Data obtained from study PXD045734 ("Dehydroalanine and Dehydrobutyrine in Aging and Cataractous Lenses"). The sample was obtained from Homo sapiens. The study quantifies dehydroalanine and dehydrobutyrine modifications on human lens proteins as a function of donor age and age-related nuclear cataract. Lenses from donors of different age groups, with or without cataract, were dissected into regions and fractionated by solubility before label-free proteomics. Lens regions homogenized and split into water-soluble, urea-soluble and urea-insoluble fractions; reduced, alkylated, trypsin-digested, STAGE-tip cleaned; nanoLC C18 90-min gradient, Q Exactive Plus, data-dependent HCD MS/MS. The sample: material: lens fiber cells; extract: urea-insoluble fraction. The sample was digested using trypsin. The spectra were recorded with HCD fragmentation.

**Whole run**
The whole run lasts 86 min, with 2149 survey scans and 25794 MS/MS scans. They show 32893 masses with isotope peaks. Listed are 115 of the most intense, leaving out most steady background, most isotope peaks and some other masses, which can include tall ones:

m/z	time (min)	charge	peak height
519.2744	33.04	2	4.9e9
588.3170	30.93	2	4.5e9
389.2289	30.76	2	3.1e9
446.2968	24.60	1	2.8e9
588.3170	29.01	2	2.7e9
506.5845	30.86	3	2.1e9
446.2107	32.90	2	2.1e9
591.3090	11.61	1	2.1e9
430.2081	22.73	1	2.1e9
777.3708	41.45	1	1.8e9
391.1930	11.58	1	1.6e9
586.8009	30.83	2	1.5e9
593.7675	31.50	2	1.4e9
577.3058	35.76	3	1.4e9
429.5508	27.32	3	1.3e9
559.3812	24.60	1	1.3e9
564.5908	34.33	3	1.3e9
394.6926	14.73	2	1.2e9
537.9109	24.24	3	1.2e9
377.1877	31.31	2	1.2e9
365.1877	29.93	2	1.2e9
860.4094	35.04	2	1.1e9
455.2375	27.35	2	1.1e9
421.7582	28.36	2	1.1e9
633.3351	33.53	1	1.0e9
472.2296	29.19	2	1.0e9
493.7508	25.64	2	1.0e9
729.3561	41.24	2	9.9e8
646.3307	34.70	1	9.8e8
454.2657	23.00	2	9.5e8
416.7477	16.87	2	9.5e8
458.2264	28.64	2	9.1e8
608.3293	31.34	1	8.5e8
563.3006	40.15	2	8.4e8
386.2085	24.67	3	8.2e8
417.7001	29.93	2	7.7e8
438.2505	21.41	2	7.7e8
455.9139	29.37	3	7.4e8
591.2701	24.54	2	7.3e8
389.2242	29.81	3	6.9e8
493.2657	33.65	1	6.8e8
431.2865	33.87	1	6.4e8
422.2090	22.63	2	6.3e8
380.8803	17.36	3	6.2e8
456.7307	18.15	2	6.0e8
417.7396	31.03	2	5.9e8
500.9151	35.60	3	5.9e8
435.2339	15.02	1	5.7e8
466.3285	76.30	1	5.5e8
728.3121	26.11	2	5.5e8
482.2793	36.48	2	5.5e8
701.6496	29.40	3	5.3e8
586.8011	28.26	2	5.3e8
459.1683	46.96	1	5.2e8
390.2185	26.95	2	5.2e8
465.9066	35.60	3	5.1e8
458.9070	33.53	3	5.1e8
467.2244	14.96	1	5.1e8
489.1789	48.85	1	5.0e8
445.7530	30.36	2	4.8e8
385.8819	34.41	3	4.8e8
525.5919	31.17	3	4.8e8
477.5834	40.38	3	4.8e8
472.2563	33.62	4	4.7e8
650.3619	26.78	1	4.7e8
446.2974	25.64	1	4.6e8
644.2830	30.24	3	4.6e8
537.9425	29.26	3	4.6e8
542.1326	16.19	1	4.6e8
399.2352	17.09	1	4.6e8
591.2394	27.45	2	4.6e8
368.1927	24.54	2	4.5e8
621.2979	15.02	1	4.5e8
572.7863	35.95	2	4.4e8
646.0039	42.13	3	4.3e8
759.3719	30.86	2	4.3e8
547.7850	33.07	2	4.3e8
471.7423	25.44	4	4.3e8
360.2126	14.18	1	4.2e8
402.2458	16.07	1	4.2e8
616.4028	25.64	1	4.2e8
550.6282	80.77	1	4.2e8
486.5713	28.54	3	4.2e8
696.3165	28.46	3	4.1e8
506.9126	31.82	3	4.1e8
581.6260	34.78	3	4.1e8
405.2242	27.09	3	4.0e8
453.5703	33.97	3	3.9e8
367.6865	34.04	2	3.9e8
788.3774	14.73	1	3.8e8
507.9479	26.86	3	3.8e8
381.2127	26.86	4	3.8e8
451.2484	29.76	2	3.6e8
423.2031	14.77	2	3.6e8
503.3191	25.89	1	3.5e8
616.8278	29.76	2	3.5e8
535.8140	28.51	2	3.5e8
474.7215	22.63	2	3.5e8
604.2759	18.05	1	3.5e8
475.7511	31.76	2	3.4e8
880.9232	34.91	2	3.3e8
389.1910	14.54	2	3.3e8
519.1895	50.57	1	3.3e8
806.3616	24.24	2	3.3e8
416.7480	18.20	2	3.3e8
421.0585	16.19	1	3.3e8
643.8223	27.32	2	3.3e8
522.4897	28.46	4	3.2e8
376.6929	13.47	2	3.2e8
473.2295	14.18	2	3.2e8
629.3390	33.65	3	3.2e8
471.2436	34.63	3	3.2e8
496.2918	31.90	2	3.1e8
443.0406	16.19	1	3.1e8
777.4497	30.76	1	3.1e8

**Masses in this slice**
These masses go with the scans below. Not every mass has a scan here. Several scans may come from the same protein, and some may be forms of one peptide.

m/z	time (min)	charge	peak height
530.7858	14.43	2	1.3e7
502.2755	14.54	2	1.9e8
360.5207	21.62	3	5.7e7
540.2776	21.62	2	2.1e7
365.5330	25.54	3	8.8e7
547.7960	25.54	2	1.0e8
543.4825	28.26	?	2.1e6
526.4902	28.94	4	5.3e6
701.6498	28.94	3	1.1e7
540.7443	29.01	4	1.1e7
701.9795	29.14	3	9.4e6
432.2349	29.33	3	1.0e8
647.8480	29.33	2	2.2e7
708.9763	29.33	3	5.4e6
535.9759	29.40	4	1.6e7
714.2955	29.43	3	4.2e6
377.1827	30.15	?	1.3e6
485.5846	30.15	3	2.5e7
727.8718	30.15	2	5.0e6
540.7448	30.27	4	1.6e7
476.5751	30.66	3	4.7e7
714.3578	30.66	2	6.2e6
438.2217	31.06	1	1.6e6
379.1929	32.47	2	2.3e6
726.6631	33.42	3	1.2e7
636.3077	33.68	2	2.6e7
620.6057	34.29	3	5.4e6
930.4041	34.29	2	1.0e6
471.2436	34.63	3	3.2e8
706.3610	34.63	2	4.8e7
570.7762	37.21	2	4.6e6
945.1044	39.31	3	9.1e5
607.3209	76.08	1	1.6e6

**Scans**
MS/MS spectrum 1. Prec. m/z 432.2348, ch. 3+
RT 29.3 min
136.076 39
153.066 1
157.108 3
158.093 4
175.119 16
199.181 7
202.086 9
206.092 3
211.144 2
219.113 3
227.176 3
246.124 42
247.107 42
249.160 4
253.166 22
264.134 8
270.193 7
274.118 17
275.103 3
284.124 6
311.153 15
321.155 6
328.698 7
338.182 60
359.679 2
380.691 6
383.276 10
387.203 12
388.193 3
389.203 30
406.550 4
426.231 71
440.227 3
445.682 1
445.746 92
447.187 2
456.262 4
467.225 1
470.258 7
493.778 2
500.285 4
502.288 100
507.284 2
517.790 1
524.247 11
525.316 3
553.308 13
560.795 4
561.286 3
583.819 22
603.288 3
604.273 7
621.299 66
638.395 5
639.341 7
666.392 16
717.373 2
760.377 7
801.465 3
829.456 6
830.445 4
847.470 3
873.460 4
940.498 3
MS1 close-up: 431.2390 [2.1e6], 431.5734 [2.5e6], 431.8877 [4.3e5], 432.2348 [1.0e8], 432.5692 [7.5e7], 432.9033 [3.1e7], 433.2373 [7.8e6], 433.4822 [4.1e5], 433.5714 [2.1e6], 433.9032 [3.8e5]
Possible sequences:
* QYLLRPGEYR (confidence 99%)
Protein: Gamma-crystallin B (CRYGB, P07316)
Peak annotations: immonium Y = 136.076, y1-18 = 157.108, y1-17 = 158.093, y1 = 175.119, LL-28 internal = 199.181, LL internal = 227.176, a2 = 264.134, LR internal = 270.193, b2-18 = 274.118, b2-17 = 275.103, PGE internal = 284.124, y5^2 = 311.153, y2-17 = 321.155, b5-18^2 = 328.698, y2 = 338.182, y6-17^2 = 380.691, LLR internal = 383.276, b3-18 = 387.203, y6^2 = 389.203, parent-18^3 = 426.231, RPGE internal = 440.227, y7^2 = 445.746, PGEY internal = 447.187, y3 = 467.225, b8-18^2 = 470.258, y8-17^2 = 493.778, b4-18 = 500.285, y8^2 = 502.288, y4 = 524.247, b9^2 = 560.795, y9^2 = 583.819, y5-18 = 603.288, y5-17 = 604.273, y5 = 621.299, y6-17 = 760.377, y7-17 = 873.460

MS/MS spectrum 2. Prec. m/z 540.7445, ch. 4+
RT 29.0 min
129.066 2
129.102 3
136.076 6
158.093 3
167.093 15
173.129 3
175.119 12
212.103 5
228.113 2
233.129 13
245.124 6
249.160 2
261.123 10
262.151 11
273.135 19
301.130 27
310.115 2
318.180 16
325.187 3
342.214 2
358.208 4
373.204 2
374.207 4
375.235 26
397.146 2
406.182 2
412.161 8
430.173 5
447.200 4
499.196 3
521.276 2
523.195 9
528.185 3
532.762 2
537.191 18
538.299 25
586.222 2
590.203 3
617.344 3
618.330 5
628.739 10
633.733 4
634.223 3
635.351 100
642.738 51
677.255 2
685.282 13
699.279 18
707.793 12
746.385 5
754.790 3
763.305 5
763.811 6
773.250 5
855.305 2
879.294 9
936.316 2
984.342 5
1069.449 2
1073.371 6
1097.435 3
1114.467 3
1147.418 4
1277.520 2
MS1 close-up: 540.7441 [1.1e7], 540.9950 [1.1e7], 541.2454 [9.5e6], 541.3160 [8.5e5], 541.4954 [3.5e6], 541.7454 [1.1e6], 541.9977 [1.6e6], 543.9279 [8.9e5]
Possible sequences:
* HYEC[+57.0215]SSDH[+57.0215]PNLQPYLSR (confidence 65%)
* HYEC[+57.0215]SSD[+57.0215]HPNLQPYLSR (confidence 10%)
Protein: Gamma-crystallin D (CRYGD, P07320), if the peptide is right
Peak annotations (best match): immonium Y = 136.076, y1-17 = 158.093, y1 = 175.119, PN internal = 212.103, PY-28 internal = 233.129, y2-17 = 245.124, PY internal = 261.123, y2 = 262.151, a2 = 273.135, b2 = 301.130, DH[+57.0215] internal = 310.115, y5^2 = 318.180, PNL internal = 325.187, y3-17 = 358.208, y6-18^2 = 373.204, PYL internal = 374.207, y3 = 375.235, SDH[+57.0215] internal = 397.146, H[+57.0215]PN internal = 406.182, b3-18 = 412.161, b3 = 430.173, y4-17 = 521.276, b8-18^2 = 528.185, b8^2 = 537.191, y4 = 538.299, b4 = 590.203, y5-18 = 617.344, y5-17 = 618.330, b10-18^2 = 633.733, b10-17^2 = 634.223, y5 = 635.351, b10^2 = 642.738, b11^2 = 699.279, y6-17 = 746.385, b12-17^2 = 754.790, b12^2 = 763.305, b12^2 iso1 = 763.811, b7 = 879.294, b8 = 1073.371

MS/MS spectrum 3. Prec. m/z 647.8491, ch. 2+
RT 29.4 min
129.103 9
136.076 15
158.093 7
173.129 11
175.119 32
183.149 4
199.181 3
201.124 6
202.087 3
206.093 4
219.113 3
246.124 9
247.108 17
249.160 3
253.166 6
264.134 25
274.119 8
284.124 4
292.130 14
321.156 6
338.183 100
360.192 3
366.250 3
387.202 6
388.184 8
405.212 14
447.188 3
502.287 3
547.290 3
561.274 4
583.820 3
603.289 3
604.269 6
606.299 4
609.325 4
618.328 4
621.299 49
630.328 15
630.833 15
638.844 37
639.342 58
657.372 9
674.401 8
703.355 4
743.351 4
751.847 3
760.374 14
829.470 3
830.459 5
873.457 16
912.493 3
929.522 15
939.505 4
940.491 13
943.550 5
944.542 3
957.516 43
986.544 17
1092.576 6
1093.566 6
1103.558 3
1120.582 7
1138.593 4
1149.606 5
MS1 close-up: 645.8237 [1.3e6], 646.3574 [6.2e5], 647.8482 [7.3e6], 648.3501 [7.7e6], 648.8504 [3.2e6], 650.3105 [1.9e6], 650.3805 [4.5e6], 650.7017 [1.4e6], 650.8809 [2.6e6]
The same neutral mass as scan 1, in a different charge state and at about the same time. Shared peaks include that scan's y1, y2, y5, y8^2 and y9^2.
Possible sequences:
* QYLLRPGEYR (confidence 99%)
Protein: Gamma-crystallin B (CRYGB, P07316)
Peak annotations: immonium Y = 136.076, y1-17 = 158.093, y1 = 175.119, a2 = 264.134, b2-18 = 274.119, PGE internal = 284.124, b2 = 292.130, y2-17 = 321.156, y2 = 338.183, b3-18 = 387.202, b3-17 = 388.184, b3 = 405.212, PGEY internal = 447.188, y8^2 = 502.287, y9^2 = 583.820, y5-18 = 603.289, y5-17 = 604.269, y5 = 621.299, parent-18^2 = 638.844, parent-17^2 = 639.342, b5-17 = 657.372, b5 = 674.401, y6-17 = 760.374, y7-17 = 873.457, a8 = 929.522, b8-18 = 939.505, b8-17 = 940.491, b8 = 957.516, y8-17 = 986.544, b9-17 = 1103.558, b9 = 1120.582, y9-17 = 1149.606

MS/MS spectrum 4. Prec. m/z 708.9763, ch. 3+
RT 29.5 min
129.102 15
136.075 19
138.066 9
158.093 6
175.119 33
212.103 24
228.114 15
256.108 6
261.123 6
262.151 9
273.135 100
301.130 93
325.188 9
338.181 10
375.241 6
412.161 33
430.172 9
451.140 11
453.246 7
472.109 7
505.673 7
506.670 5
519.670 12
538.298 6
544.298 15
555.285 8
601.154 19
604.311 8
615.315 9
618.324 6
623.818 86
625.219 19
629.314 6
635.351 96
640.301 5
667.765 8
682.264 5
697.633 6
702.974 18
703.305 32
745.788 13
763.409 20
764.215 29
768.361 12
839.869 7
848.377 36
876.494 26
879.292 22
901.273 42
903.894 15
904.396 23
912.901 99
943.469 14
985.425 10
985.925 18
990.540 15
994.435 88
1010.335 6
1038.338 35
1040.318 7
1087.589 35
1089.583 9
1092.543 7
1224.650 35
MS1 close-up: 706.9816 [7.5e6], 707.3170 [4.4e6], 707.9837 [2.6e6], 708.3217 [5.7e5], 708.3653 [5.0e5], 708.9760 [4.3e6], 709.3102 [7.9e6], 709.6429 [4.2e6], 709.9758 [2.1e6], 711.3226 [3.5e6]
Possible sequences:
* HYEC[+57.0215]SSDHPNLQPYLSR with a sodium ion in place of a proton (+21.982 Da) (unlocalised) (confidence 90%)
Protein: Gamma-crystallin D (CRYGD, P07320)
Peak annotations: immonium Y = 136.075, y1-17 = 158.093, y1 = 175.119, PN internal = 212.103, PY internal = 261.123, y2 = 262.151, a2 = 273.135, b2 = 301.130, PNL internal = 325.188, b3-18 = 412.161, b3 = 430.172, b7^2 = 451.140, PNLQ internal = 453.246, C[+57.0215]SSD[+21.9819] internal = 472.109, b8^2 = 519.670, y4 = 538.298, y9^2 = 544.298, y10-17^2 = 604.311, y5-17 = 618.324, b10^2 = 625.219, y5 = 635.351, parent-18^3 = 702.974, parent-17^3 = 703.305, b12^2 = 745.788, y6 = 763.409, y13^2 = 768.361, y14-17^2 = 839.869, y14^2 = 848.377, y7 = 876.494, b7 = 901.273, y15-18^2 = 903.894, y15-17^2 = 904.396, y15^2 = 912.901, y16-18^2 = 985.425, y16-17^2 = 985.925, y8 = 990.540, y16^2 = 994.435, a8 = 1010.335, b8 = 1038.338, y9 = 1087.589, y10 = 1224.650

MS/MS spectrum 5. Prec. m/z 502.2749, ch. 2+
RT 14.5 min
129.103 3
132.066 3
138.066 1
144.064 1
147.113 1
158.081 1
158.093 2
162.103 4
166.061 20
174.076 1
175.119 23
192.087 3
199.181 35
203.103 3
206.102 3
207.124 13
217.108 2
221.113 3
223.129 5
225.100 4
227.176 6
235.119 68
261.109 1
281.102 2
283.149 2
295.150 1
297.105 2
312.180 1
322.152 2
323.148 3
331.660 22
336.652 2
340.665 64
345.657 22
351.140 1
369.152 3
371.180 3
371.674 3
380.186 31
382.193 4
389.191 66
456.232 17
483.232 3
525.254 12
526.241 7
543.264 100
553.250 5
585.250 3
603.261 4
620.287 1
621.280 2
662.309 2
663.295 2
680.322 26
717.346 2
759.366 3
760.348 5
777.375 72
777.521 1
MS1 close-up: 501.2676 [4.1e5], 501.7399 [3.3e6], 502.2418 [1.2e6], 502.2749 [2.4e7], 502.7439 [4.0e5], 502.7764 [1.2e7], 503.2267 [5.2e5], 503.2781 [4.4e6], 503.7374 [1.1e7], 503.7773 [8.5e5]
Possible sequences:
* LIPHSGSHR (confidence 99%)
Protein: Gamma-crystallin D (CRYGD, P07320)
Peak annotations: y1-17 = 158.093, y1 = 175.119, a2 = 199.181, PH-28 internal = 207.124, HS internal = 225.100, b2 = 227.176, PH internal = 235.119, y2-17 = 295.150, y2 = 312.180, PHS internal = 322.152, y6-18^2 = 331.660, y6^2 = 340.665, HSGS internal = 369.152, y7-18^2 = 380.186, y7^2 = 389.191, y4 = 456.232, y5-18 = 525.254, y5-17 = 526.241, y5 = 543.264, PHSGSH internal = 603.261, y6-18 = 662.309, y6-17 = 663.295, y6 = 680.322, y7-18 = 759.366, y7-17 = 760.348, y7 = 777.375

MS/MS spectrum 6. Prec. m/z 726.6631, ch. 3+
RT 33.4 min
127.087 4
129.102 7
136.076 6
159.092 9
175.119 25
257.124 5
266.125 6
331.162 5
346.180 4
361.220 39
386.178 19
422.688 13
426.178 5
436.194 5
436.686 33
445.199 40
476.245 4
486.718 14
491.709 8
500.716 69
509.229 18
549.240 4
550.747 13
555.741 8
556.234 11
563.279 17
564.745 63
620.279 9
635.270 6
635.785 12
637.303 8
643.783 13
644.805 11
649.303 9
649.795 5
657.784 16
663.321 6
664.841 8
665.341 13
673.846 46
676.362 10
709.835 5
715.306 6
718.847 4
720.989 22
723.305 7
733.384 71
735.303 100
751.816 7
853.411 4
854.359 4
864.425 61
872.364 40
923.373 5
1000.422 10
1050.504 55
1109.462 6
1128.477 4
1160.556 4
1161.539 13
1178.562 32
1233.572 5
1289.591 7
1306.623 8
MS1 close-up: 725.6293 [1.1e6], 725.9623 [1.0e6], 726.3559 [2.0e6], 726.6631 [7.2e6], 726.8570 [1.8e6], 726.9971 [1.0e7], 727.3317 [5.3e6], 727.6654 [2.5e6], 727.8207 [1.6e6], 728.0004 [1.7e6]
Possible sequences:
* [+57.0215]-RGDYADHQQWMGLSDSVR (confidence 50%)
* RGD[+57.0215]YADHQQWMGLSDSVR (confidence 15%)
Protein: Gamma-crystallin D (CRYGD, P07320), if the peptide is right
Peak annotations (best match): immonium Y = 136.076, immonium W = 159.092, y1 = 175.119, QQ internal = 257.124, HQ internal = 266.125, y3 = 361.220, b3 = 386.178, b7^2 = 436.686, y4 = 476.245, b8-18^2 = 491.709, b8^2 = 500.716, b4 = 549.240, b9-18^2 = 555.741, b9-17^2 = 556.234, y5 = 563.279, b9^2 = 564.745, b5 = 620.279, y11-18^2 = 644.805, b10^2 = 657.784, y6 = 676.362, parent-17^3 = 720.989, b11^2 = 723.305, y7 = 733.384, b6 = 735.303, b12^2 = 751.816, b7-18 = 854.359, y8 = 864.425, b7 = 872.364, b8 = 1000.422, y9 = 1050.504, b9 = 1128.477, y10-18 = 1160.556, y10-17 = 1161.539, y10 = 1178.562, y11-17 = 1289.591, y11 = 1306.623

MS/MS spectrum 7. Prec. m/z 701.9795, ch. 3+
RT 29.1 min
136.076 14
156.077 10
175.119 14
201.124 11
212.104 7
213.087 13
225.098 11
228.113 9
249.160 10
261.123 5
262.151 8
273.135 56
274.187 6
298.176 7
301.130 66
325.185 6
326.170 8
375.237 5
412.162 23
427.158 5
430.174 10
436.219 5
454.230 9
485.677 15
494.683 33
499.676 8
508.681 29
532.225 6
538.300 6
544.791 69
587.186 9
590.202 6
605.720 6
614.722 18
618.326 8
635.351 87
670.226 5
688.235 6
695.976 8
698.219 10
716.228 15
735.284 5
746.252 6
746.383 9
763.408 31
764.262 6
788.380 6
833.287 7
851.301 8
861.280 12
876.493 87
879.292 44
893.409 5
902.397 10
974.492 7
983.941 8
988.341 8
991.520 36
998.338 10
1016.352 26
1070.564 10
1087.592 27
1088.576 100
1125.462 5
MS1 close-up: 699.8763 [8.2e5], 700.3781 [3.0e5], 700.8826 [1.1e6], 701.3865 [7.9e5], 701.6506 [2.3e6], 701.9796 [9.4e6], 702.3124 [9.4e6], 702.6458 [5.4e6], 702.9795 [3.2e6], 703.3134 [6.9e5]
Relative to scan 4, the neutral mass is about 20.99 Da lighter. Recurring here: that scan's b2, b3, y1, y2, y4, y5, y6 and y7. Shifted by that mass, divided by the ion's charge: scan 4's b10^2 to 614.722, b12^2 to 735.284, y15^2 to 902.397, y16^2 to 983.941.
Possible sequences:
* HYEC[+57.0215]SSDHPN[+0.9840]LQPYLSR (confidence 99%)
Protein: Gamma-crystallin D (CRYGD, P07320)
Peak annotations: immonium Y = 136.076, y1 = 175.119, LS internal = 201.124, PN[+0.9840] internal = 213.087, PY internal = 261.123, y2 = 262.151, a2 = 273.135, b2 = 301.130, PN[+0.9840]L internal = 326.170, y3 = 375.237, b3-18 = 412.162, SSDH internal = 427.158, b3 = 430.174, PN[+0.9840]LQ internal = 454.230, b8-18^2 = 499.676, b8^2 = 508.681, y4 = 538.300, y9^2 = 544.791, b4 = 590.202, b10-18^2 = 605.720, b10^2 = 614.722, y5-17 = 618.326, y5 = 635.351, parent-18^3 = 695.976, b12^2 = 735.284, b6-18 = 746.252, y6-17 = 746.383, y6 = 763.408, b6 = 764.262, a7 = 851.301, b7-18 = 861.280, y7 = 876.493, b7 = 879.292, y15^2 = 902.397, y8-17 = 974.492, y16^2 = 983.941, y8 = 991.520, b8-18 = 998.338, b8 = 1016.352, y9-18 = 1070.564, y9 = 1088.576

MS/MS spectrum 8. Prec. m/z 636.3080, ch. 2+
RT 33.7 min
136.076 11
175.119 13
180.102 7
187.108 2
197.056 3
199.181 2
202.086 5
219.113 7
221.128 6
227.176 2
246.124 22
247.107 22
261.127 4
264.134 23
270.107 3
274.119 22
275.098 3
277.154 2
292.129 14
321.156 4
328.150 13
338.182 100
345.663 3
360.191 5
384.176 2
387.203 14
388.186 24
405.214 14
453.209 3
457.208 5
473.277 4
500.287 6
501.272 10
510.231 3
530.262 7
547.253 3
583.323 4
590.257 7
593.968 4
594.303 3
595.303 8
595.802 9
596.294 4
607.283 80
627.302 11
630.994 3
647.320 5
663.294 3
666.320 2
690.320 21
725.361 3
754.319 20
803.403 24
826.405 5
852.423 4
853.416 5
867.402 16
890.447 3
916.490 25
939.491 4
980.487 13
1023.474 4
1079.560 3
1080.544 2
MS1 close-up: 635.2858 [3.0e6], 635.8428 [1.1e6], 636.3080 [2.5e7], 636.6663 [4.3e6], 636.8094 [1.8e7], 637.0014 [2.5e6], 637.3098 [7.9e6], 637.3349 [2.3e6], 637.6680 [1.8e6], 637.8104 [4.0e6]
Possible sequences:
* QYLLM[+15.9949]PGDYR (confidence 99%)
Protein: Gamma-crystallin D (CRYGD, P07320)
Peak annotations: immonium Y = 136.076, y1 = 175.119, LL-28 internal = 199.181, LL internal = 227.176, LM[+15.9949] internal = 261.127, a2 = 264.134, PGD internal = 270.107, b2-18 = 274.119, YL internal = 277.154, b2 = 292.129, y2-17 = 321.156, y2 = 338.182, b3-18 = 387.203, b3-17 = 388.186, b3 = 405.214, y3 = 453.209, b4-18 = 500.287, b4-17 = 501.272, y4 = 510.231, y5-17 = 590.257, y5 = 607.283, parent-18^2 = 627.302, b5-18 = 647.320, y6-64 = 690.320, y6 = 754.319, y7-64 = 803.403, y7 = 867.402, y8-64 = 916.490, y8 = 980.487

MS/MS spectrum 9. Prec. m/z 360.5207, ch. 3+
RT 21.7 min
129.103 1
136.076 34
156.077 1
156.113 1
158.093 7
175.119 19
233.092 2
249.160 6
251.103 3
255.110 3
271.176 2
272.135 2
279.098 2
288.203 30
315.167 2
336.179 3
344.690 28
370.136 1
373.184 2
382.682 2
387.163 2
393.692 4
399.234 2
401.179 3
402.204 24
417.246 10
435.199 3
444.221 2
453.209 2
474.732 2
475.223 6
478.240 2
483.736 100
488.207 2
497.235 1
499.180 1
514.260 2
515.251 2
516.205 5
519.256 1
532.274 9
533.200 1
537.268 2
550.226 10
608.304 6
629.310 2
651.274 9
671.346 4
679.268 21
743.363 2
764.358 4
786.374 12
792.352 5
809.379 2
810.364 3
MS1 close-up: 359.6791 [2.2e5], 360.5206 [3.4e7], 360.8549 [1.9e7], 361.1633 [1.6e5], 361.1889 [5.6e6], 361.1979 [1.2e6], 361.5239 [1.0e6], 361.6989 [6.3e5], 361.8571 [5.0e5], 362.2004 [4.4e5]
Possible sequences:
* IYDRDELR (confidence 99%)
Protein: Gamma-crystallin B (CRYGB, P07316)
Peak annotations: immonium Y = 136.076, y1-17 = 158.093, y1 = 175.119, a2 = 249.160, YD-28 internal = 251.103, y2-17 = 271.176, DR internal = 272.135, YD internal = 279.098, y2 = 288.203, y5-17^2 = 336.179, y5^2 = 344.690, DRD internal = 387.163, y6-17^2 = 393.692, y3-18 = 399.234, RDE internal = 401.179, y6^2 = 402.204, y3 = 417.246, YDR internal = 435.199, b7-18^2 = 444.221, y7-18^2 = 474.732, y7-17^2 = 475.223, y7^2 = 483.736, y4-18 = 514.260, y4-17 = 515.251, DRDE internal = 516.205, y4 = 532.274, YDRD internal = 550.226, y5-17 = 671.346, a6 = 764.358, y6-17 = 786.374, b6 = 792.352

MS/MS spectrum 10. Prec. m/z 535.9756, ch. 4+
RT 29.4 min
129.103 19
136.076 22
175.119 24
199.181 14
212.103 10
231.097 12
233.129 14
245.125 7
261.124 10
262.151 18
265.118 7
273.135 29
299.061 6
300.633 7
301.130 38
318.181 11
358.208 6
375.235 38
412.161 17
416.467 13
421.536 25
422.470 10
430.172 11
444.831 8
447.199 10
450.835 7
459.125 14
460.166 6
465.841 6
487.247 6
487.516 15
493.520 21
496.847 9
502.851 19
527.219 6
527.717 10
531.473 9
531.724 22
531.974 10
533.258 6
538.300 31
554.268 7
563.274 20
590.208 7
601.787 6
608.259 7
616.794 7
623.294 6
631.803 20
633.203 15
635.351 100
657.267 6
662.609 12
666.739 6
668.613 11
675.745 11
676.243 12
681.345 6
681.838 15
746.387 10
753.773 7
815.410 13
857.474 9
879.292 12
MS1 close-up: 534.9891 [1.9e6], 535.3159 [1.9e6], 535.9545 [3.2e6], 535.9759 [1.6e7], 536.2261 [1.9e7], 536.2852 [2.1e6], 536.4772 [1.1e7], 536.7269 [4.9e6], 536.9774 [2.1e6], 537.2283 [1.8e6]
Possible sequences: unidentified

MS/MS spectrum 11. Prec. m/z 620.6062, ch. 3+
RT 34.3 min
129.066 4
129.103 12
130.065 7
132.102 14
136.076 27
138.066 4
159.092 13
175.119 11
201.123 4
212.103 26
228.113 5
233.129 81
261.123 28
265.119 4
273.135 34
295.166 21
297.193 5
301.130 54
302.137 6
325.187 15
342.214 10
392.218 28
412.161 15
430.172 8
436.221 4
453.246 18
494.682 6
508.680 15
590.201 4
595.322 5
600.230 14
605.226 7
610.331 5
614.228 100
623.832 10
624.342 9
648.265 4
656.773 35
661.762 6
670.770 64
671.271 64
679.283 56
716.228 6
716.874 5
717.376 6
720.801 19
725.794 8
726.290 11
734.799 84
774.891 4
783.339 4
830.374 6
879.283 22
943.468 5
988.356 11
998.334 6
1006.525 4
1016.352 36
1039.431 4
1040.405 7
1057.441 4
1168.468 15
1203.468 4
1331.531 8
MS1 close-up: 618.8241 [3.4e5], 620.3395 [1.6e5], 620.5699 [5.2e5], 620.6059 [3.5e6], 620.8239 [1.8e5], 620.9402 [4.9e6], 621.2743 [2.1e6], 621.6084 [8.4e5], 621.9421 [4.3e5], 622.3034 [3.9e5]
Against scan 7, the neutral mass is about 244.12 Da lighter. Recurring here: that scan's b2, b3, b4, b8 and b8^2.
Possible sequences:
* HYEC[+57.0215]SSDHPNLQPYL (confidence 99%)
Protein: Gamma-crystallin D (CRYGD, P07320)
Peak annotations: y1 = 132.102, immonium Y = 136.076, PN internal = 212.103, PY-28 internal = 233.129, PY internal = 261.123, a2 = 273.135, y2 = 295.166, b2 = 301.130, PNL internal = 325.187, y3 = 392.218, b3-18 = 412.161, b3 = 430.172, PNLQ internal = 453.246, b8^2 = 508.680, b4 = 590.201, b10-18^2 = 605.226, b10^2 = 614.228, b11-18^2 = 661.762, b11^2 = 670.770, b11^2 iso1 = 671.271, b12-18^2 = 725.794, b12-17^2 = 726.290, b12^2 = 734.799, a8 = 988.356, b8-18 = 998.334, b8 = 1016.352

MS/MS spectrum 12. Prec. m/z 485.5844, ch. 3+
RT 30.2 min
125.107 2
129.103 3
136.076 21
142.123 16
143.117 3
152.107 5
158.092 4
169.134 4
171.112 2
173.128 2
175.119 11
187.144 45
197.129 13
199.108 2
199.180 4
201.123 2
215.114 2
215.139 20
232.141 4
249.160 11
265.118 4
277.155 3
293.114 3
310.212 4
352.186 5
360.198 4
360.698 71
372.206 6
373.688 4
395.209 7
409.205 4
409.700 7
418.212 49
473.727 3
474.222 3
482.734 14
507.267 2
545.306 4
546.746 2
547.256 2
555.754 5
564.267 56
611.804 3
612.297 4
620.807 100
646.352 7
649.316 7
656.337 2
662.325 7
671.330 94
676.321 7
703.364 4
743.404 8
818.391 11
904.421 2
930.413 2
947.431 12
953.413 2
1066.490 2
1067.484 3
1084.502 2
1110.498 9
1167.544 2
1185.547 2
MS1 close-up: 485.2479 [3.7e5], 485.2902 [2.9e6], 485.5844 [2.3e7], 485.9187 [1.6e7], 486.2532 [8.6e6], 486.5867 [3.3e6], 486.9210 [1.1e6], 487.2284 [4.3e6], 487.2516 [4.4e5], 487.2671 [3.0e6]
Possible sequences:
* ITLYEDRGFQGR (confidence 99%)
Protein: Gamma-crystallin D (CRYGD, P07320)
Peak annotations: immonium Y = 136.076, y1-17 = 158.092, y1 = 175.119, a2 = 187.144, b2-18 = 197.129, y2-17 = 215.114, b2 = 215.139, y2 = 232.141, LY-28 internal = 249.160, YE-28 internal = 265.118, LY internal = 277.155, YE internal = 293.114, b3-18 = 310.212, y6-17^2 = 352.186, y3 = 360.198, y6^2 = 360.698, y7-18^2 = 409.205, y7-17^2 = 409.700, y7^2 = 418.212, y8-18^2 = 473.727, y8-17^2 = 474.222, y8^2 = 482.734, y4 = 507.267, y9-17^2 = 555.754, y9^2 = 564.267, y10-18^2 = 611.804, y10^2 = 620.807, y11-18^2 = 662.325, y11^2 = 671.330, y6-17 = 703.364, y7-17 = 818.391, y8-17 = 947.431, y9-17 = 1110.498

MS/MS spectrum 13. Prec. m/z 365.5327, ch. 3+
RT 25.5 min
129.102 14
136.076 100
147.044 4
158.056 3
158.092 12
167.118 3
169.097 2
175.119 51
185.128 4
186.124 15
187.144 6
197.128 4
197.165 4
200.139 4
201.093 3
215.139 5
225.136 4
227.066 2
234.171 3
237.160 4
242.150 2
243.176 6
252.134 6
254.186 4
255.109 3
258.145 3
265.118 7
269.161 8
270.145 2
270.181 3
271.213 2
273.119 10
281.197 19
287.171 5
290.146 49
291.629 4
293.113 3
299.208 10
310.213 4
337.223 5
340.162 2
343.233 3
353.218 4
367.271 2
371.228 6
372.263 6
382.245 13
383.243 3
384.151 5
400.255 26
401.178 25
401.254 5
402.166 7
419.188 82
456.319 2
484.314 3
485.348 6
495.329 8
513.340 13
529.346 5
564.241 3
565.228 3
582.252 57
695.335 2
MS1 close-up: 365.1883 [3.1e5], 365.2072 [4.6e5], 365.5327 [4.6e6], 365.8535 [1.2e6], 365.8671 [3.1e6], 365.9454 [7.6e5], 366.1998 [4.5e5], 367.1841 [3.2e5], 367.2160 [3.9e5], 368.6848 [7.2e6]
Possible sequences:
* GKITLYEDR (confidence 99%)
Protein: Gamma-crystallin D (CRYGD, P07320)
Peak annotations: immonium Y = 136.076, y1-17 = 158.092, b2-17 = 169.097, y1 = 175.119, b2 = 186.124, IT-28 internal = 187.144, IT-18 internal = 197.128, y3-18^2 = 201.093, IT internal = 215.139, YE-28 internal = 265.118, a3 = 271.213, y2-17 = 273.119, b3-18 = 281.197, y2 = 290.146, y4^2 = 291.629, YE internal = 293.113, b3 = 299.208, KIT internal = 343.233, a4 = 372.263, b4-18 = 382.245, b4 = 400.255, y3-18 = 401.178, y3-17 = 402.166, y3 = 419.188, KITL internal = 456.319, a5 = 485.348, b5-18 = 495.329, b5 = 513.340, y4-18 = 564.241, y4-17 = 565.228, y4 = 582.252, y5 = 695.335

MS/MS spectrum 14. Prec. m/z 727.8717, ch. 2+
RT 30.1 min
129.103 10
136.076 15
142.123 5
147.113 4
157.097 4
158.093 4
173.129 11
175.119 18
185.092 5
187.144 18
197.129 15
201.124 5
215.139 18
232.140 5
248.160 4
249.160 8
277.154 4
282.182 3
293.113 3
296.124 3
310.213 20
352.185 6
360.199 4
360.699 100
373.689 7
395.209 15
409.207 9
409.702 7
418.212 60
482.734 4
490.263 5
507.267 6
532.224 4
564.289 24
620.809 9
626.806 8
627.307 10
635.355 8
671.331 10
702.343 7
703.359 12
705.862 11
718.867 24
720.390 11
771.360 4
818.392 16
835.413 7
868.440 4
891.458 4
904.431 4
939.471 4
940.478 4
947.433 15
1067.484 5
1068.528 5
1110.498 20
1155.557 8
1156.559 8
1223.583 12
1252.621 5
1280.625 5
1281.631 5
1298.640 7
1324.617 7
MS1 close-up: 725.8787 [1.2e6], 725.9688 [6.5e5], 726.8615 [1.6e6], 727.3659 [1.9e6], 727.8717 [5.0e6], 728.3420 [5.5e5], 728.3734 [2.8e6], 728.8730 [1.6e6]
Same neutral mass as scan 12, in a different charge state and at about the same time. The peaks in common include scan 12's y2, y3, y4, y6^2, y7^2, y8^2, y10^2 and y11^2.
Possible sequences:
* ITLYEDRGFQGR (confidence 99%)
Protein: Gamma-crystallin D (CRYGD, P07320)
Peak annotations: immonium Y = 136.076, y1-17 = 158.093, y1 = 175.119, a2 = 187.144, b2-18 = 197.129, b2 = 215.139, y2 = 232.140, LY-28 internal = 249.160, LY internal = 277.154, YE internal = 293.113, b3-18 = 310.213, y6-17^2 = 352.185, y3 = 360.199, y6^2 = 360.699, y7-18^2 = 409.207, y7-17^2 = 409.702, y7^2 = 418.212, y8^2 = 482.734, y4 = 507.267, y5 = 564.289, y10^2 = 620.809, y11^2 = 671.331, y6-17 = 703.359, parent-18^2 = 718.867, y6 = 720.390, y7-17 = 818.392, y7 = 835.413, b7 = 891.458, y8-17 = 947.433, y9-17 = 1110.498, b11 = 1280.625, b11 iso1 = 1281.631, y11-17 = 1324.617

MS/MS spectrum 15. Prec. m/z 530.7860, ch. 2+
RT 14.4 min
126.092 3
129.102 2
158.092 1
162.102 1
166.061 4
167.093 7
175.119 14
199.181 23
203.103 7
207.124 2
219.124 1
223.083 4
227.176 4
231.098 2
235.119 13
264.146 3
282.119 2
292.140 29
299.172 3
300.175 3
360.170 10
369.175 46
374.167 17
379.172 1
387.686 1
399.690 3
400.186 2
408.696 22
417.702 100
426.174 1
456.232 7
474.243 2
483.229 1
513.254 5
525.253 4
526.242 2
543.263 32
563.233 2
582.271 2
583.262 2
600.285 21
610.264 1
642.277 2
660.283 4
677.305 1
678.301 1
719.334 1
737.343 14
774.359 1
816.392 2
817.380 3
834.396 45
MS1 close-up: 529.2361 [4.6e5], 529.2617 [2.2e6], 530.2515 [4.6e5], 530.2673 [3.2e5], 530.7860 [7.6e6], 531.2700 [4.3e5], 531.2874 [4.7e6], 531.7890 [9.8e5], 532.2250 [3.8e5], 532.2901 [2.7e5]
Against scan 5, the neutral mass is about 57.02 Da heavier. The peaks in common include that scan's b2 and y1. Shifted by that mass, divided by the ion's charge: scan 5's y4 to 513.254, y5 to 600.285, y6 to 737.343, y6^2 to 369.175, y7 to 834.396.
Possible sequences:
* LIPHSGSH[+57.0215]R (confidence 70%)
Protein: Gamma-crystallin D (CRYGD, P07320), if the peptide is right
Peak annotations: y1-17 = 158.092, y1 = 175.119, a2 = 199.181, PH-28 internal = 207.124, b2 = 227.176, PH internal = 235.119, SH[+57.0215] internal = 282.119, y6-18^2 = 360.170, y6^2 = 369.175, PHSG internal = 379.172, y7-18^2 = 408.696, y7^2 = 417.702, SGSH[+57.0215] internal = 426.174, y3 = 456.232, y8^2 = 474.243, y4 = 513.254, y5-18 = 582.271, y5-17 = 583.262, y5 = 600.285, PHSGSH[+57.0215] internal = 660.283, y6-18 = 719.334, y6 = 737.343, y7-18 = 816.392, y7 = 834.396

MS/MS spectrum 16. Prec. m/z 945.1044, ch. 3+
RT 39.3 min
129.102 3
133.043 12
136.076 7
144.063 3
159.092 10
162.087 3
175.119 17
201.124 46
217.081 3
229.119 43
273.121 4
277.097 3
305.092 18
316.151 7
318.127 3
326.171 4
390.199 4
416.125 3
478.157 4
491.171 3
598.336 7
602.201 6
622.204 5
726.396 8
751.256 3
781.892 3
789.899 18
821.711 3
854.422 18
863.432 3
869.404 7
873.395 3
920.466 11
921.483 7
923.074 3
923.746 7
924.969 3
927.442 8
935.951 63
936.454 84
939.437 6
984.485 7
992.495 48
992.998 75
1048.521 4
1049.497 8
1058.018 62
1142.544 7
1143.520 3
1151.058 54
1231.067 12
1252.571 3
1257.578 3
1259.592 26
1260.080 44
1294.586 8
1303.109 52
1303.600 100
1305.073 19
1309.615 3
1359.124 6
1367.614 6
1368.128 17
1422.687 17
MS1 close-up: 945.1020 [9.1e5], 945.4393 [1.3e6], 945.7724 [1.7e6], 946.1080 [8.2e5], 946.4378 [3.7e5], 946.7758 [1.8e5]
Possible sequences:
* VESGC[+57.0215]WMIYERPNYQGHQYFLR (confidence 99%)
Protein: Gamma-crystallin B (CRYGB, P07316)
Peak annotations: immonium C(cam) = 133.043, immonium Y = 136.076, immonium W = 159.092, y1 = 175.119, a2 = 201.124, ES internal = 217.081, b2 = 229.119, SGC[+57.0215] internal = 305.092, b3 = 316.151, WM internal = 318.127, C[+57.0215]WM internal = 478.157, SGC[+57.0215]W internal = 491.171, y4 = 598.336, y5 = 726.396, y12^2 = 789.899, y13^2 = 854.422, y7 = 920.466, y14-17^2 = 927.442, y14^2 = 935.951, y14^2 iso1 = 936.454, parent-17^3 = 939.437, y15^2 = 992.495, y15^2 iso1 = 992.998, y8 = 1048.521, y16-17^2 = 1049.497, y16^2 = 1058.018, y17-17^2 = 1142.544, y17^2 = 1151.058, y18^2 = 1231.067, y19^2 = 1259.592, y20-17^2 = 1294.586, y20^2 = 1303.109, y20^2 iso1 = 1303.600, y21-17^2 = 1359.124, y21^2 = 1367.614, y11 = 1422.687

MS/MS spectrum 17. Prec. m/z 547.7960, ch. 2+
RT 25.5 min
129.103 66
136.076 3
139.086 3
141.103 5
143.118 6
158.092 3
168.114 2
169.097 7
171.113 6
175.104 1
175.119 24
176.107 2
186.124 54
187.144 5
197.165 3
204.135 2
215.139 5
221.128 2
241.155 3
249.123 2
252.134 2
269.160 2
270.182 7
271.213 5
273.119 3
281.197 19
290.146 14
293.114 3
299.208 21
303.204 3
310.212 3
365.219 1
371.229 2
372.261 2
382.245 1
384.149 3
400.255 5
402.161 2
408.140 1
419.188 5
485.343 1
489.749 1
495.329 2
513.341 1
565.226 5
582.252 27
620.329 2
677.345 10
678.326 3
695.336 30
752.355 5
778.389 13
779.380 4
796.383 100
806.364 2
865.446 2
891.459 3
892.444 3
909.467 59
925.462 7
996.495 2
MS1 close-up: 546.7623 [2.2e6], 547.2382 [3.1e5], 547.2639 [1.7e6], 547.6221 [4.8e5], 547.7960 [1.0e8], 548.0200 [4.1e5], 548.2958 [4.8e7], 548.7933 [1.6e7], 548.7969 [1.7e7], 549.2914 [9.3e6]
Same neutral mass as scan 13, in a different charge state and at about the same time. The peaks in common include scan 13's b3, b4, b5, y1, y2, y3, y4 and y5.
Possible sequences:
* GKITLYEDR (confidence 99%)
Protein: Gamma-crystallin D (CRYGD, P07320)
Peak annotations: immonium Y = 136.076, y1-17 = 158.092, b2-18 = 168.114, b2-17 = 169.097, y1 = 175.119, b2 = 186.124, IT-28 internal = 187.144, IT internal = 215.139, a3 = 271.213, y2-17 = 273.119, b3-18 = 281.197, y2 = 290.146, YE internal = 293.114, b3 = 299.208, a4 = 372.261, b4-18 = 382.245, b4 = 400.255, y3-17 = 402.161, YED internal = 408.140, y3 = 419.188, a5 = 485.343, b5-18 = 495.329, b5 = 513.341, y4-17 = 565.226, y4 = 582.252, y5 = 695.336, y6 = 796.383, y7-18 = 891.459, y7-17 = 892.444, y7 = 909.467

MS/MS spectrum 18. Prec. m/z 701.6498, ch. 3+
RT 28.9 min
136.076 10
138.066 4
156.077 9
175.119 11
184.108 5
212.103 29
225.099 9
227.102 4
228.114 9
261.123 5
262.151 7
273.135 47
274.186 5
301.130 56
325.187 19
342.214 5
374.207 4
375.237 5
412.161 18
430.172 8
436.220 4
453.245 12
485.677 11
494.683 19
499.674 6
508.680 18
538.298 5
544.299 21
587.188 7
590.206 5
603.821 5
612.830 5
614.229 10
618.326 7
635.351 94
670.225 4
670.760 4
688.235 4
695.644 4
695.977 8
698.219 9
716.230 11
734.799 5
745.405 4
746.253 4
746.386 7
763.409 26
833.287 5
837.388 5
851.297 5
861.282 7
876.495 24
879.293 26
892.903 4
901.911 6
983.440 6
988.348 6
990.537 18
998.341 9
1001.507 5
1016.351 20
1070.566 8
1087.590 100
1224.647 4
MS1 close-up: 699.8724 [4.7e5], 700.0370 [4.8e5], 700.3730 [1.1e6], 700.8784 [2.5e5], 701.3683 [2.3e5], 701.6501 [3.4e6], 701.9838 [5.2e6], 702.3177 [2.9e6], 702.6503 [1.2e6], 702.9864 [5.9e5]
Against scan 7, the neutral mass is about 0.99 Da lighter. Shared peaks include scan 7's b8^2, y1, y2, y3, y4, y5, y6 and y7. Shifted by that mass, divided by the ion's charge: scan 7's b10^2 to 614.229, b12^2 to 734.799, y8 to 990.537, y9 to 1087.590, y9^2 to 544.299.
Possible sequences:
* HYEC[+57.0215]SSDHPNLQPYLSR (confidence 99%)
Protein: Gamma-crystallin D (CRYGD, P07320)
Peak annotations: immonium Y = 136.076, y1 = 175.119, PN-28 internal = 184.108, PN internal = 212.103, PY internal = 261.123, y2 = 262.151, a2 = 273.135, b2 = 301.130, PNL internal = 325.187, PYL internal = 374.207, y3 = 375.237, b3-18 = 412.161, b3 = 430.172, PNLQ internal = 453.245, b8-18^2 = 499.674, b8^2 = 508.680, y4 = 538.298, y9^2 = 544.299, b4 = 590.206, y10-18^2 = 603.821, y10^2 = 612.830, b10^2 = 614.229, y5-17 = 618.326, y5 = 635.351, parent-18^3 = 695.644, parent-17^3 = 695.977, b12^2 = 734.799, y6-18 = 745.405, b6-18 = 746.253, y6-17 = 746.386, y6 = 763.409, y14^2 = 837.388, a7 = 851.297, b7-18 = 861.282, y7 = 876.495, b7 = 879.293, y15-18^2 = 892.903, y15^2 = 901.911, y16^2 = 983.440, y8 = 990.537, b8-18 = 998.341, b8 = 1016.351, y9-17 = 1070.566, y9 = 1087.590, y10 = 1224.647

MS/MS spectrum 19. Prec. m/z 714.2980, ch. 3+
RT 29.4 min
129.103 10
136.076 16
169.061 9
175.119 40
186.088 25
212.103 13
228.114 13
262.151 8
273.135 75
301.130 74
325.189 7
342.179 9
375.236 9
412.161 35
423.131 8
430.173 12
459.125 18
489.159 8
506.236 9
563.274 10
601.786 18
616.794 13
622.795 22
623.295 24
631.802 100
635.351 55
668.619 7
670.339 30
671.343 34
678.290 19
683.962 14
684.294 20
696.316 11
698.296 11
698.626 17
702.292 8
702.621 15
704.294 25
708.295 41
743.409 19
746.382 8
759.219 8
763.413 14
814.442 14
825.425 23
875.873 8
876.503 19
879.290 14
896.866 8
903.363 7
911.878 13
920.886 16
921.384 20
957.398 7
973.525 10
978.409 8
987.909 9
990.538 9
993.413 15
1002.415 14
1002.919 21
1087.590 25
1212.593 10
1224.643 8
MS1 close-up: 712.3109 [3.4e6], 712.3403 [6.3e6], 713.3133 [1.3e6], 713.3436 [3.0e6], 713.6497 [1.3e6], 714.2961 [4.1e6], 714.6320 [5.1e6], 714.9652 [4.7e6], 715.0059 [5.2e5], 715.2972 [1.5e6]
Against scan 18, this peptide measures about 37.94 Da heavier. The peaks in common include that scan's y2, y3, y5, y6, y7, y8, y9 and y10. Shifted by that mass, divided by the ion's charge: scan 18's y15^2 to 920.886, y16^2 to 1002.415.
Possible sequences:
* HYEC[+57.0215]SSDHPNLQPYLSR with a calcium ion in place of two protons (+37.947 Da); the site is not settled (confidence 90%)
Protein: Gamma-crystallin D (CRYGD, P07320)
Peak annotations: immonium Y = 136.076, y1 = 175.119, PN internal = 212.103, y2 = 262.151, a2 = 273.135, b2 = 301.130, PNL internal = 325.189, y3 = 375.236, b3-18 = 412.161, b3 = 430.173, b7^2 = 459.125, y5 = 635.351, parent-18^3 = 708.295, y6-17 = 746.382, y6 = 763.413, y7 = 876.503, y15-18^2 = 911.878, y15^2 = 920.886, y15^2 iso1 = 921.384, y8 = 990.538, y16-18^2 = 993.413, y16^2 = 1002.415, y16^2 iso1 = 1002.919, y9 = 1087.590, y10 = 1224.643

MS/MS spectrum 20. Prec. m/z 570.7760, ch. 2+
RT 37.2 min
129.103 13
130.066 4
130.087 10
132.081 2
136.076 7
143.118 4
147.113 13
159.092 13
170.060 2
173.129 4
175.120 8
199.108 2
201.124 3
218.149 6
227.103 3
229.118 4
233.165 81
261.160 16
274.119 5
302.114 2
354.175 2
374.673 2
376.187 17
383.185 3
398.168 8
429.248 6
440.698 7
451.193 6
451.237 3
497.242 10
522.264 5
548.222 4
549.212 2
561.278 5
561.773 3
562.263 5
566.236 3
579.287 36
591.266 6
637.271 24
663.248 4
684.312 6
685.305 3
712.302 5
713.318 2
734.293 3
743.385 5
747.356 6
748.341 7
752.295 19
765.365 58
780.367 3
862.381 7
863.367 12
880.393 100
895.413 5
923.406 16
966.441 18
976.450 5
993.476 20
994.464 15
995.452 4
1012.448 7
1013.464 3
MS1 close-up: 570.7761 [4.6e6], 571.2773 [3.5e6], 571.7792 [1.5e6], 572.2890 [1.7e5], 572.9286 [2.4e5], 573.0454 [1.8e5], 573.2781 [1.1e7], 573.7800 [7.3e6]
Possible sequences: unknown

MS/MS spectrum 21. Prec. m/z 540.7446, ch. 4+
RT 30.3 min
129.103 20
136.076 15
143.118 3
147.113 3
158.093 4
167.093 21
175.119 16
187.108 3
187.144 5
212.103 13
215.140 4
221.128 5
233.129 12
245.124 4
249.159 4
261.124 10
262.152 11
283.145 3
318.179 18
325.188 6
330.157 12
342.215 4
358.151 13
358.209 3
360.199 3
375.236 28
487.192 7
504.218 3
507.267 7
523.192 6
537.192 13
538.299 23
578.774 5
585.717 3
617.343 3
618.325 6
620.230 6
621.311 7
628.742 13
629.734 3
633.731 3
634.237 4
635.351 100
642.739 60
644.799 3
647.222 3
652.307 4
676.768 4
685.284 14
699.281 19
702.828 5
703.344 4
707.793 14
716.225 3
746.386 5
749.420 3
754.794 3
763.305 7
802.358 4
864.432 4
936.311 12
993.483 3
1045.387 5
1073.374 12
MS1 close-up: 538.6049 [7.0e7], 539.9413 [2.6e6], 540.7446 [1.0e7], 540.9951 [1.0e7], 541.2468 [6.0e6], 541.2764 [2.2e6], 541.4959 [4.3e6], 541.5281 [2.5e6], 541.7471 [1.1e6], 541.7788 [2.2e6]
Against scan 18, the neutral mass is about 57.02 Da heavier. Shared peaks include scan 18's y1, y2, y3, y4 and y5. Shifted by that mass: scan 18's b2 to 358.151, b3 to 487.192, b4 to 647.222, b7 to 936.311, b8 to 1073.374.
Possible sequences:
* [+57.0215]-HYEC[+57.0215]SSDHPNLQPYLSR (confidence 55%)
* H[+57.0215]YEC[+57.0215]SSDHPNLQPYLSR (confidence 15%)
Protein: Gamma-crystallin D (CRYGD, P07320), if the peptide is right
Peak annotations (best match): immonium Y = 136.076, y1-17 = 158.093, a1 = 167.093, y1 = 175.119, PN internal = 212.103, PY-28 internal = 233.129, y2-17 = 245.124, PY internal = 261.124, y2 = 262.152, y5^2 = 318.179, PNL internal = 325.188, a2 = 330.157, b2 = 358.151, y3-17 = 358.209, y3 = 375.236, b3 = 487.192, b8^2 = 537.192, y4 = 538.299, b9^2 = 585.717, y5-18 = 617.343, y5-17 = 618.325, b10-18^2 = 633.731, b10-18^2 iso1 = 634.237, y5 = 635.351, b10^2 = 642.739, b4 = 647.222, b11^2 = 699.281, y6-17 = 746.386, b12-17^2 = 754.794, b12^2 = 763.305, b7 = 936.311, b8 = 1073.374

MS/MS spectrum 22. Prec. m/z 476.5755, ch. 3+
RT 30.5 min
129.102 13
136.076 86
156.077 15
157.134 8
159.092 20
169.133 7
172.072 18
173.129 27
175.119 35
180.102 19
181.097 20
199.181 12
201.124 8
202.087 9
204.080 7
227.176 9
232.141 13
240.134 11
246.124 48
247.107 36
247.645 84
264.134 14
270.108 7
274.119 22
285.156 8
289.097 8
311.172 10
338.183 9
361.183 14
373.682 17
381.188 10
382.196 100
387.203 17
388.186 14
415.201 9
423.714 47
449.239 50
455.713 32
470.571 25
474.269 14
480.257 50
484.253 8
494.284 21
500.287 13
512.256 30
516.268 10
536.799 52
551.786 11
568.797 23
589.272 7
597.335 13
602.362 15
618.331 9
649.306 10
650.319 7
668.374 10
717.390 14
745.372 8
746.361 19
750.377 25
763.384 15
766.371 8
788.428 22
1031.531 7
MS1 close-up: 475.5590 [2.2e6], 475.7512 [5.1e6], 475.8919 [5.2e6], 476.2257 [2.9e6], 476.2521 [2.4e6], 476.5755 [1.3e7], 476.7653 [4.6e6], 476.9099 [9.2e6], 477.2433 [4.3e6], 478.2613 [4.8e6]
Relative to scan 8, the neutral mass is about 156.10 Da heavier. Recurring here: that scan's y1. Shifted by that mass: scan 8's y2 to 494.284 (y3 here), y5 to 763.384 (y6 here).
Possible sequences:
* QYLLM[+15.9949]PGDYRR (confidence 99%)
Protein: Gamma-crystallin D (CRYGD, P07320)
Peak annotations: immonium Y = 136.076, y1 = 175.119, LL-28 internal = 199.181, LL internal = 227.176, y3^2 = 247.645, a2 = 264.134, PGD internal = 270.108, b2-18 = 274.119, y6-17^2 = 373.682, y6^2 = 382.196, b3-18 = 387.203, b3-17 = 388.186, LM[+15.9949]PG internal = 415.201, y7-64^2 = 423.714, y7^2 = 455.713, parent-18^3 = 470.571, y8-64^2 = 480.257, y3 = 494.284, b4-18 = 500.287, y8^2 = 512.256, y9-64^2 = 536.799, y9^2 = 568.797, PGDYR internal = 589.272, y5-17 = 649.306, y6-17 = 746.361, y6 = 763.384

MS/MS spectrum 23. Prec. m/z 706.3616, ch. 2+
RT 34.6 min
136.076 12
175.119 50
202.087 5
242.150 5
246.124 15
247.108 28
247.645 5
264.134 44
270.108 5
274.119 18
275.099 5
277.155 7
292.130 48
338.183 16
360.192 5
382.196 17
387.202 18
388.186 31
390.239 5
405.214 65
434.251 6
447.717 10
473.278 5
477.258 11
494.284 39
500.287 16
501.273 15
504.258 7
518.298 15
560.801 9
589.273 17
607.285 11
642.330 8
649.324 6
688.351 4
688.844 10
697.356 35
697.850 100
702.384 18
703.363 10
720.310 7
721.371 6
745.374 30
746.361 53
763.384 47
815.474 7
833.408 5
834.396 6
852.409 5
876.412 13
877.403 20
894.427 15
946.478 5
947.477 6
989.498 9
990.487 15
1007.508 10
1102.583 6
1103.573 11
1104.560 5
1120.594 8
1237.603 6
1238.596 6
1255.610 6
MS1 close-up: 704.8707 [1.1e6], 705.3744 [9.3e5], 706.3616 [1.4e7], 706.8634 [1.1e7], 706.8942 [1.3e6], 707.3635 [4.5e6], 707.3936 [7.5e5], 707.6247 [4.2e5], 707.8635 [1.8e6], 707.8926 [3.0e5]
Against scan 22, the neutral mass is about 16.00 Da lighter. The peaks in common include scan 22's y1, y3, y6 and y6^2. Moved by the same mass, divided by the ion's charge: that scan's y7^2 to 447.717, y8^2 to 504.258, y9^2 to 560.801.
Possible sequences:
* QYLLMPGDYRR (confidence 95%)
Protein: Gamma-crystallin D (CRYGD, P07320)
Peak annotations: immonium Y = 136.076, y1 = 175.119, a2 = 264.134, PGD internal = 270.108, b2-18 = 274.119, YL internal = 277.155, b2 = 292.130, y6^2 = 382.196, b3-18 = 387.202, b3-17 = 388.186, YLL internal = 390.239, b3 = 405.214, y7^2 = 447.717, y3-17 = 477.258, y3 = 494.284, b4-18 = 500.287, b4-17 = 501.273, y8^2 = 504.258, b4 = 518.298, y9^2 = 560.801, PGDYR internal = 589.273, y10^2 = 642.330, parent-18^2 = 697.356, parent-17^2 = 697.850, y6-18 = 745.374, y6-17 = 746.361, y6 = 763.384, y7-18 = 876.412, y7-17 = 877.403, y7 = 894.427, y8-18 = 989.498, y8-17 = 990.487, y8 = 1007.508, y9-18 = 1102.583, y9-17 = 1103.573, y9 = 1120.594, b10 = 1237.603, b10 iso1 = 1238.596

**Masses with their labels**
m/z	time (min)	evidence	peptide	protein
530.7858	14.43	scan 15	LIPHSGSH[+57.0215]R (uncertain)	CRYGD, if the peptide is right
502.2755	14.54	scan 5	LIPHSGSHR	CRYGD
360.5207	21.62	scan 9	IYDRDELR	CRYGB
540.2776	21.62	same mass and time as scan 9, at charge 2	IYDRDELR	CRYGB
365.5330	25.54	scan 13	GKITLYEDR	CRYGD
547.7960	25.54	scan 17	GKITLYEDR	CRYGD
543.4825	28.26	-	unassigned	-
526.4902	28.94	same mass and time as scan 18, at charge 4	HYEC[+57.0215]SSDHPNLQPYLSR	CRYGD
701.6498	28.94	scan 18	HYEC[+57.0215]SSDHPNLQPYLSR	CRYGD
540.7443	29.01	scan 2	HYEC[+57.0215]SSDH[+57.0215]PNLQPYLSR (uncertain)	CRYGD, if the peptide is right
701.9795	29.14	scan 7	HYEC[+57.0215]SSDHPN[+0.9840]LQPYLSR	CRYGD
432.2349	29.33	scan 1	QYLLRPGEYR	CRYGB
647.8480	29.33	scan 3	QYLLRPGEYR	CRYGB
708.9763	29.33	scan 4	HYEC[+57.0215]SSDHPNLQPYLSR, carrying a sodium ion in place of a proton (+21.982 Da) at an undetermined site	CRYGD
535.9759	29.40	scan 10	unassigned	-
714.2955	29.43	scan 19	HYEC[+57.0215]SSDHPNLQPYLSR, carrying a calcium ion in place of two protons (+37.947 Da) at an undetermined site	CRYGD
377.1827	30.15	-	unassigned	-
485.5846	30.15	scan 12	ITLYEDRGFQGR	CRYGD
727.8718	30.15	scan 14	ITLYEDRGFQGR	CRYGD
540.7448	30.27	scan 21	[+57.0215]-HYEC[+57.0215]SSDHPNLQPYLSR (uncertain)	CRYGD, if the peptide is right
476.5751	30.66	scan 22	QYLLM[+15.9949]PGDYRR	CRYGD
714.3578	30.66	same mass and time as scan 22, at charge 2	QYLLM[+15.9949]PGDYRR	CRYGD
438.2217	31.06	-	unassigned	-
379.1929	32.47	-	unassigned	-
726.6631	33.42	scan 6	[+57.0215]-RGDYADHQQWMGLSDSVR (uncertain)	CRYGD, if the peptide is right
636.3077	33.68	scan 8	QYLLM[+15.9949]PGDYR	CRYGD
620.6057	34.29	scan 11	HYEC[+57.0215]SSDHPNLQPYL	CRYGD
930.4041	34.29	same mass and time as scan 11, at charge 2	HYEC[+57.0215]SSDHPNLQPYL	CRYGD
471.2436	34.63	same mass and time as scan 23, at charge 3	QYLLMPGDYRR	CRYGD
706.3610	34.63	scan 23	QYLLMPGDYRR	CRYGD
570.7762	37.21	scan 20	unassigned	-
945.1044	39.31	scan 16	VESGC[+57.0215]WMIYERPNYQGHQYFLR	CRYGB
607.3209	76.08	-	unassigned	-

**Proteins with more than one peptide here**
- Scans 1, 3, 9 and 16: 3 peptides of Gamma-crystallin B (CRYGB, P07316). These scans cover residues 38-59, 93-100 and 144-153 of its 175 residues.
- Scans 4, 5, 7, 8, 11, 12, 13, 14, 17, 18, 19, 22 and 23: 7 peptides of Gamma-crystallin D (CRYGD, P07320). These scans cover residues 2-32, 81-89 and 143-153 of its 174 residues. Scans 2, 6, 15 and 21 may belong here too.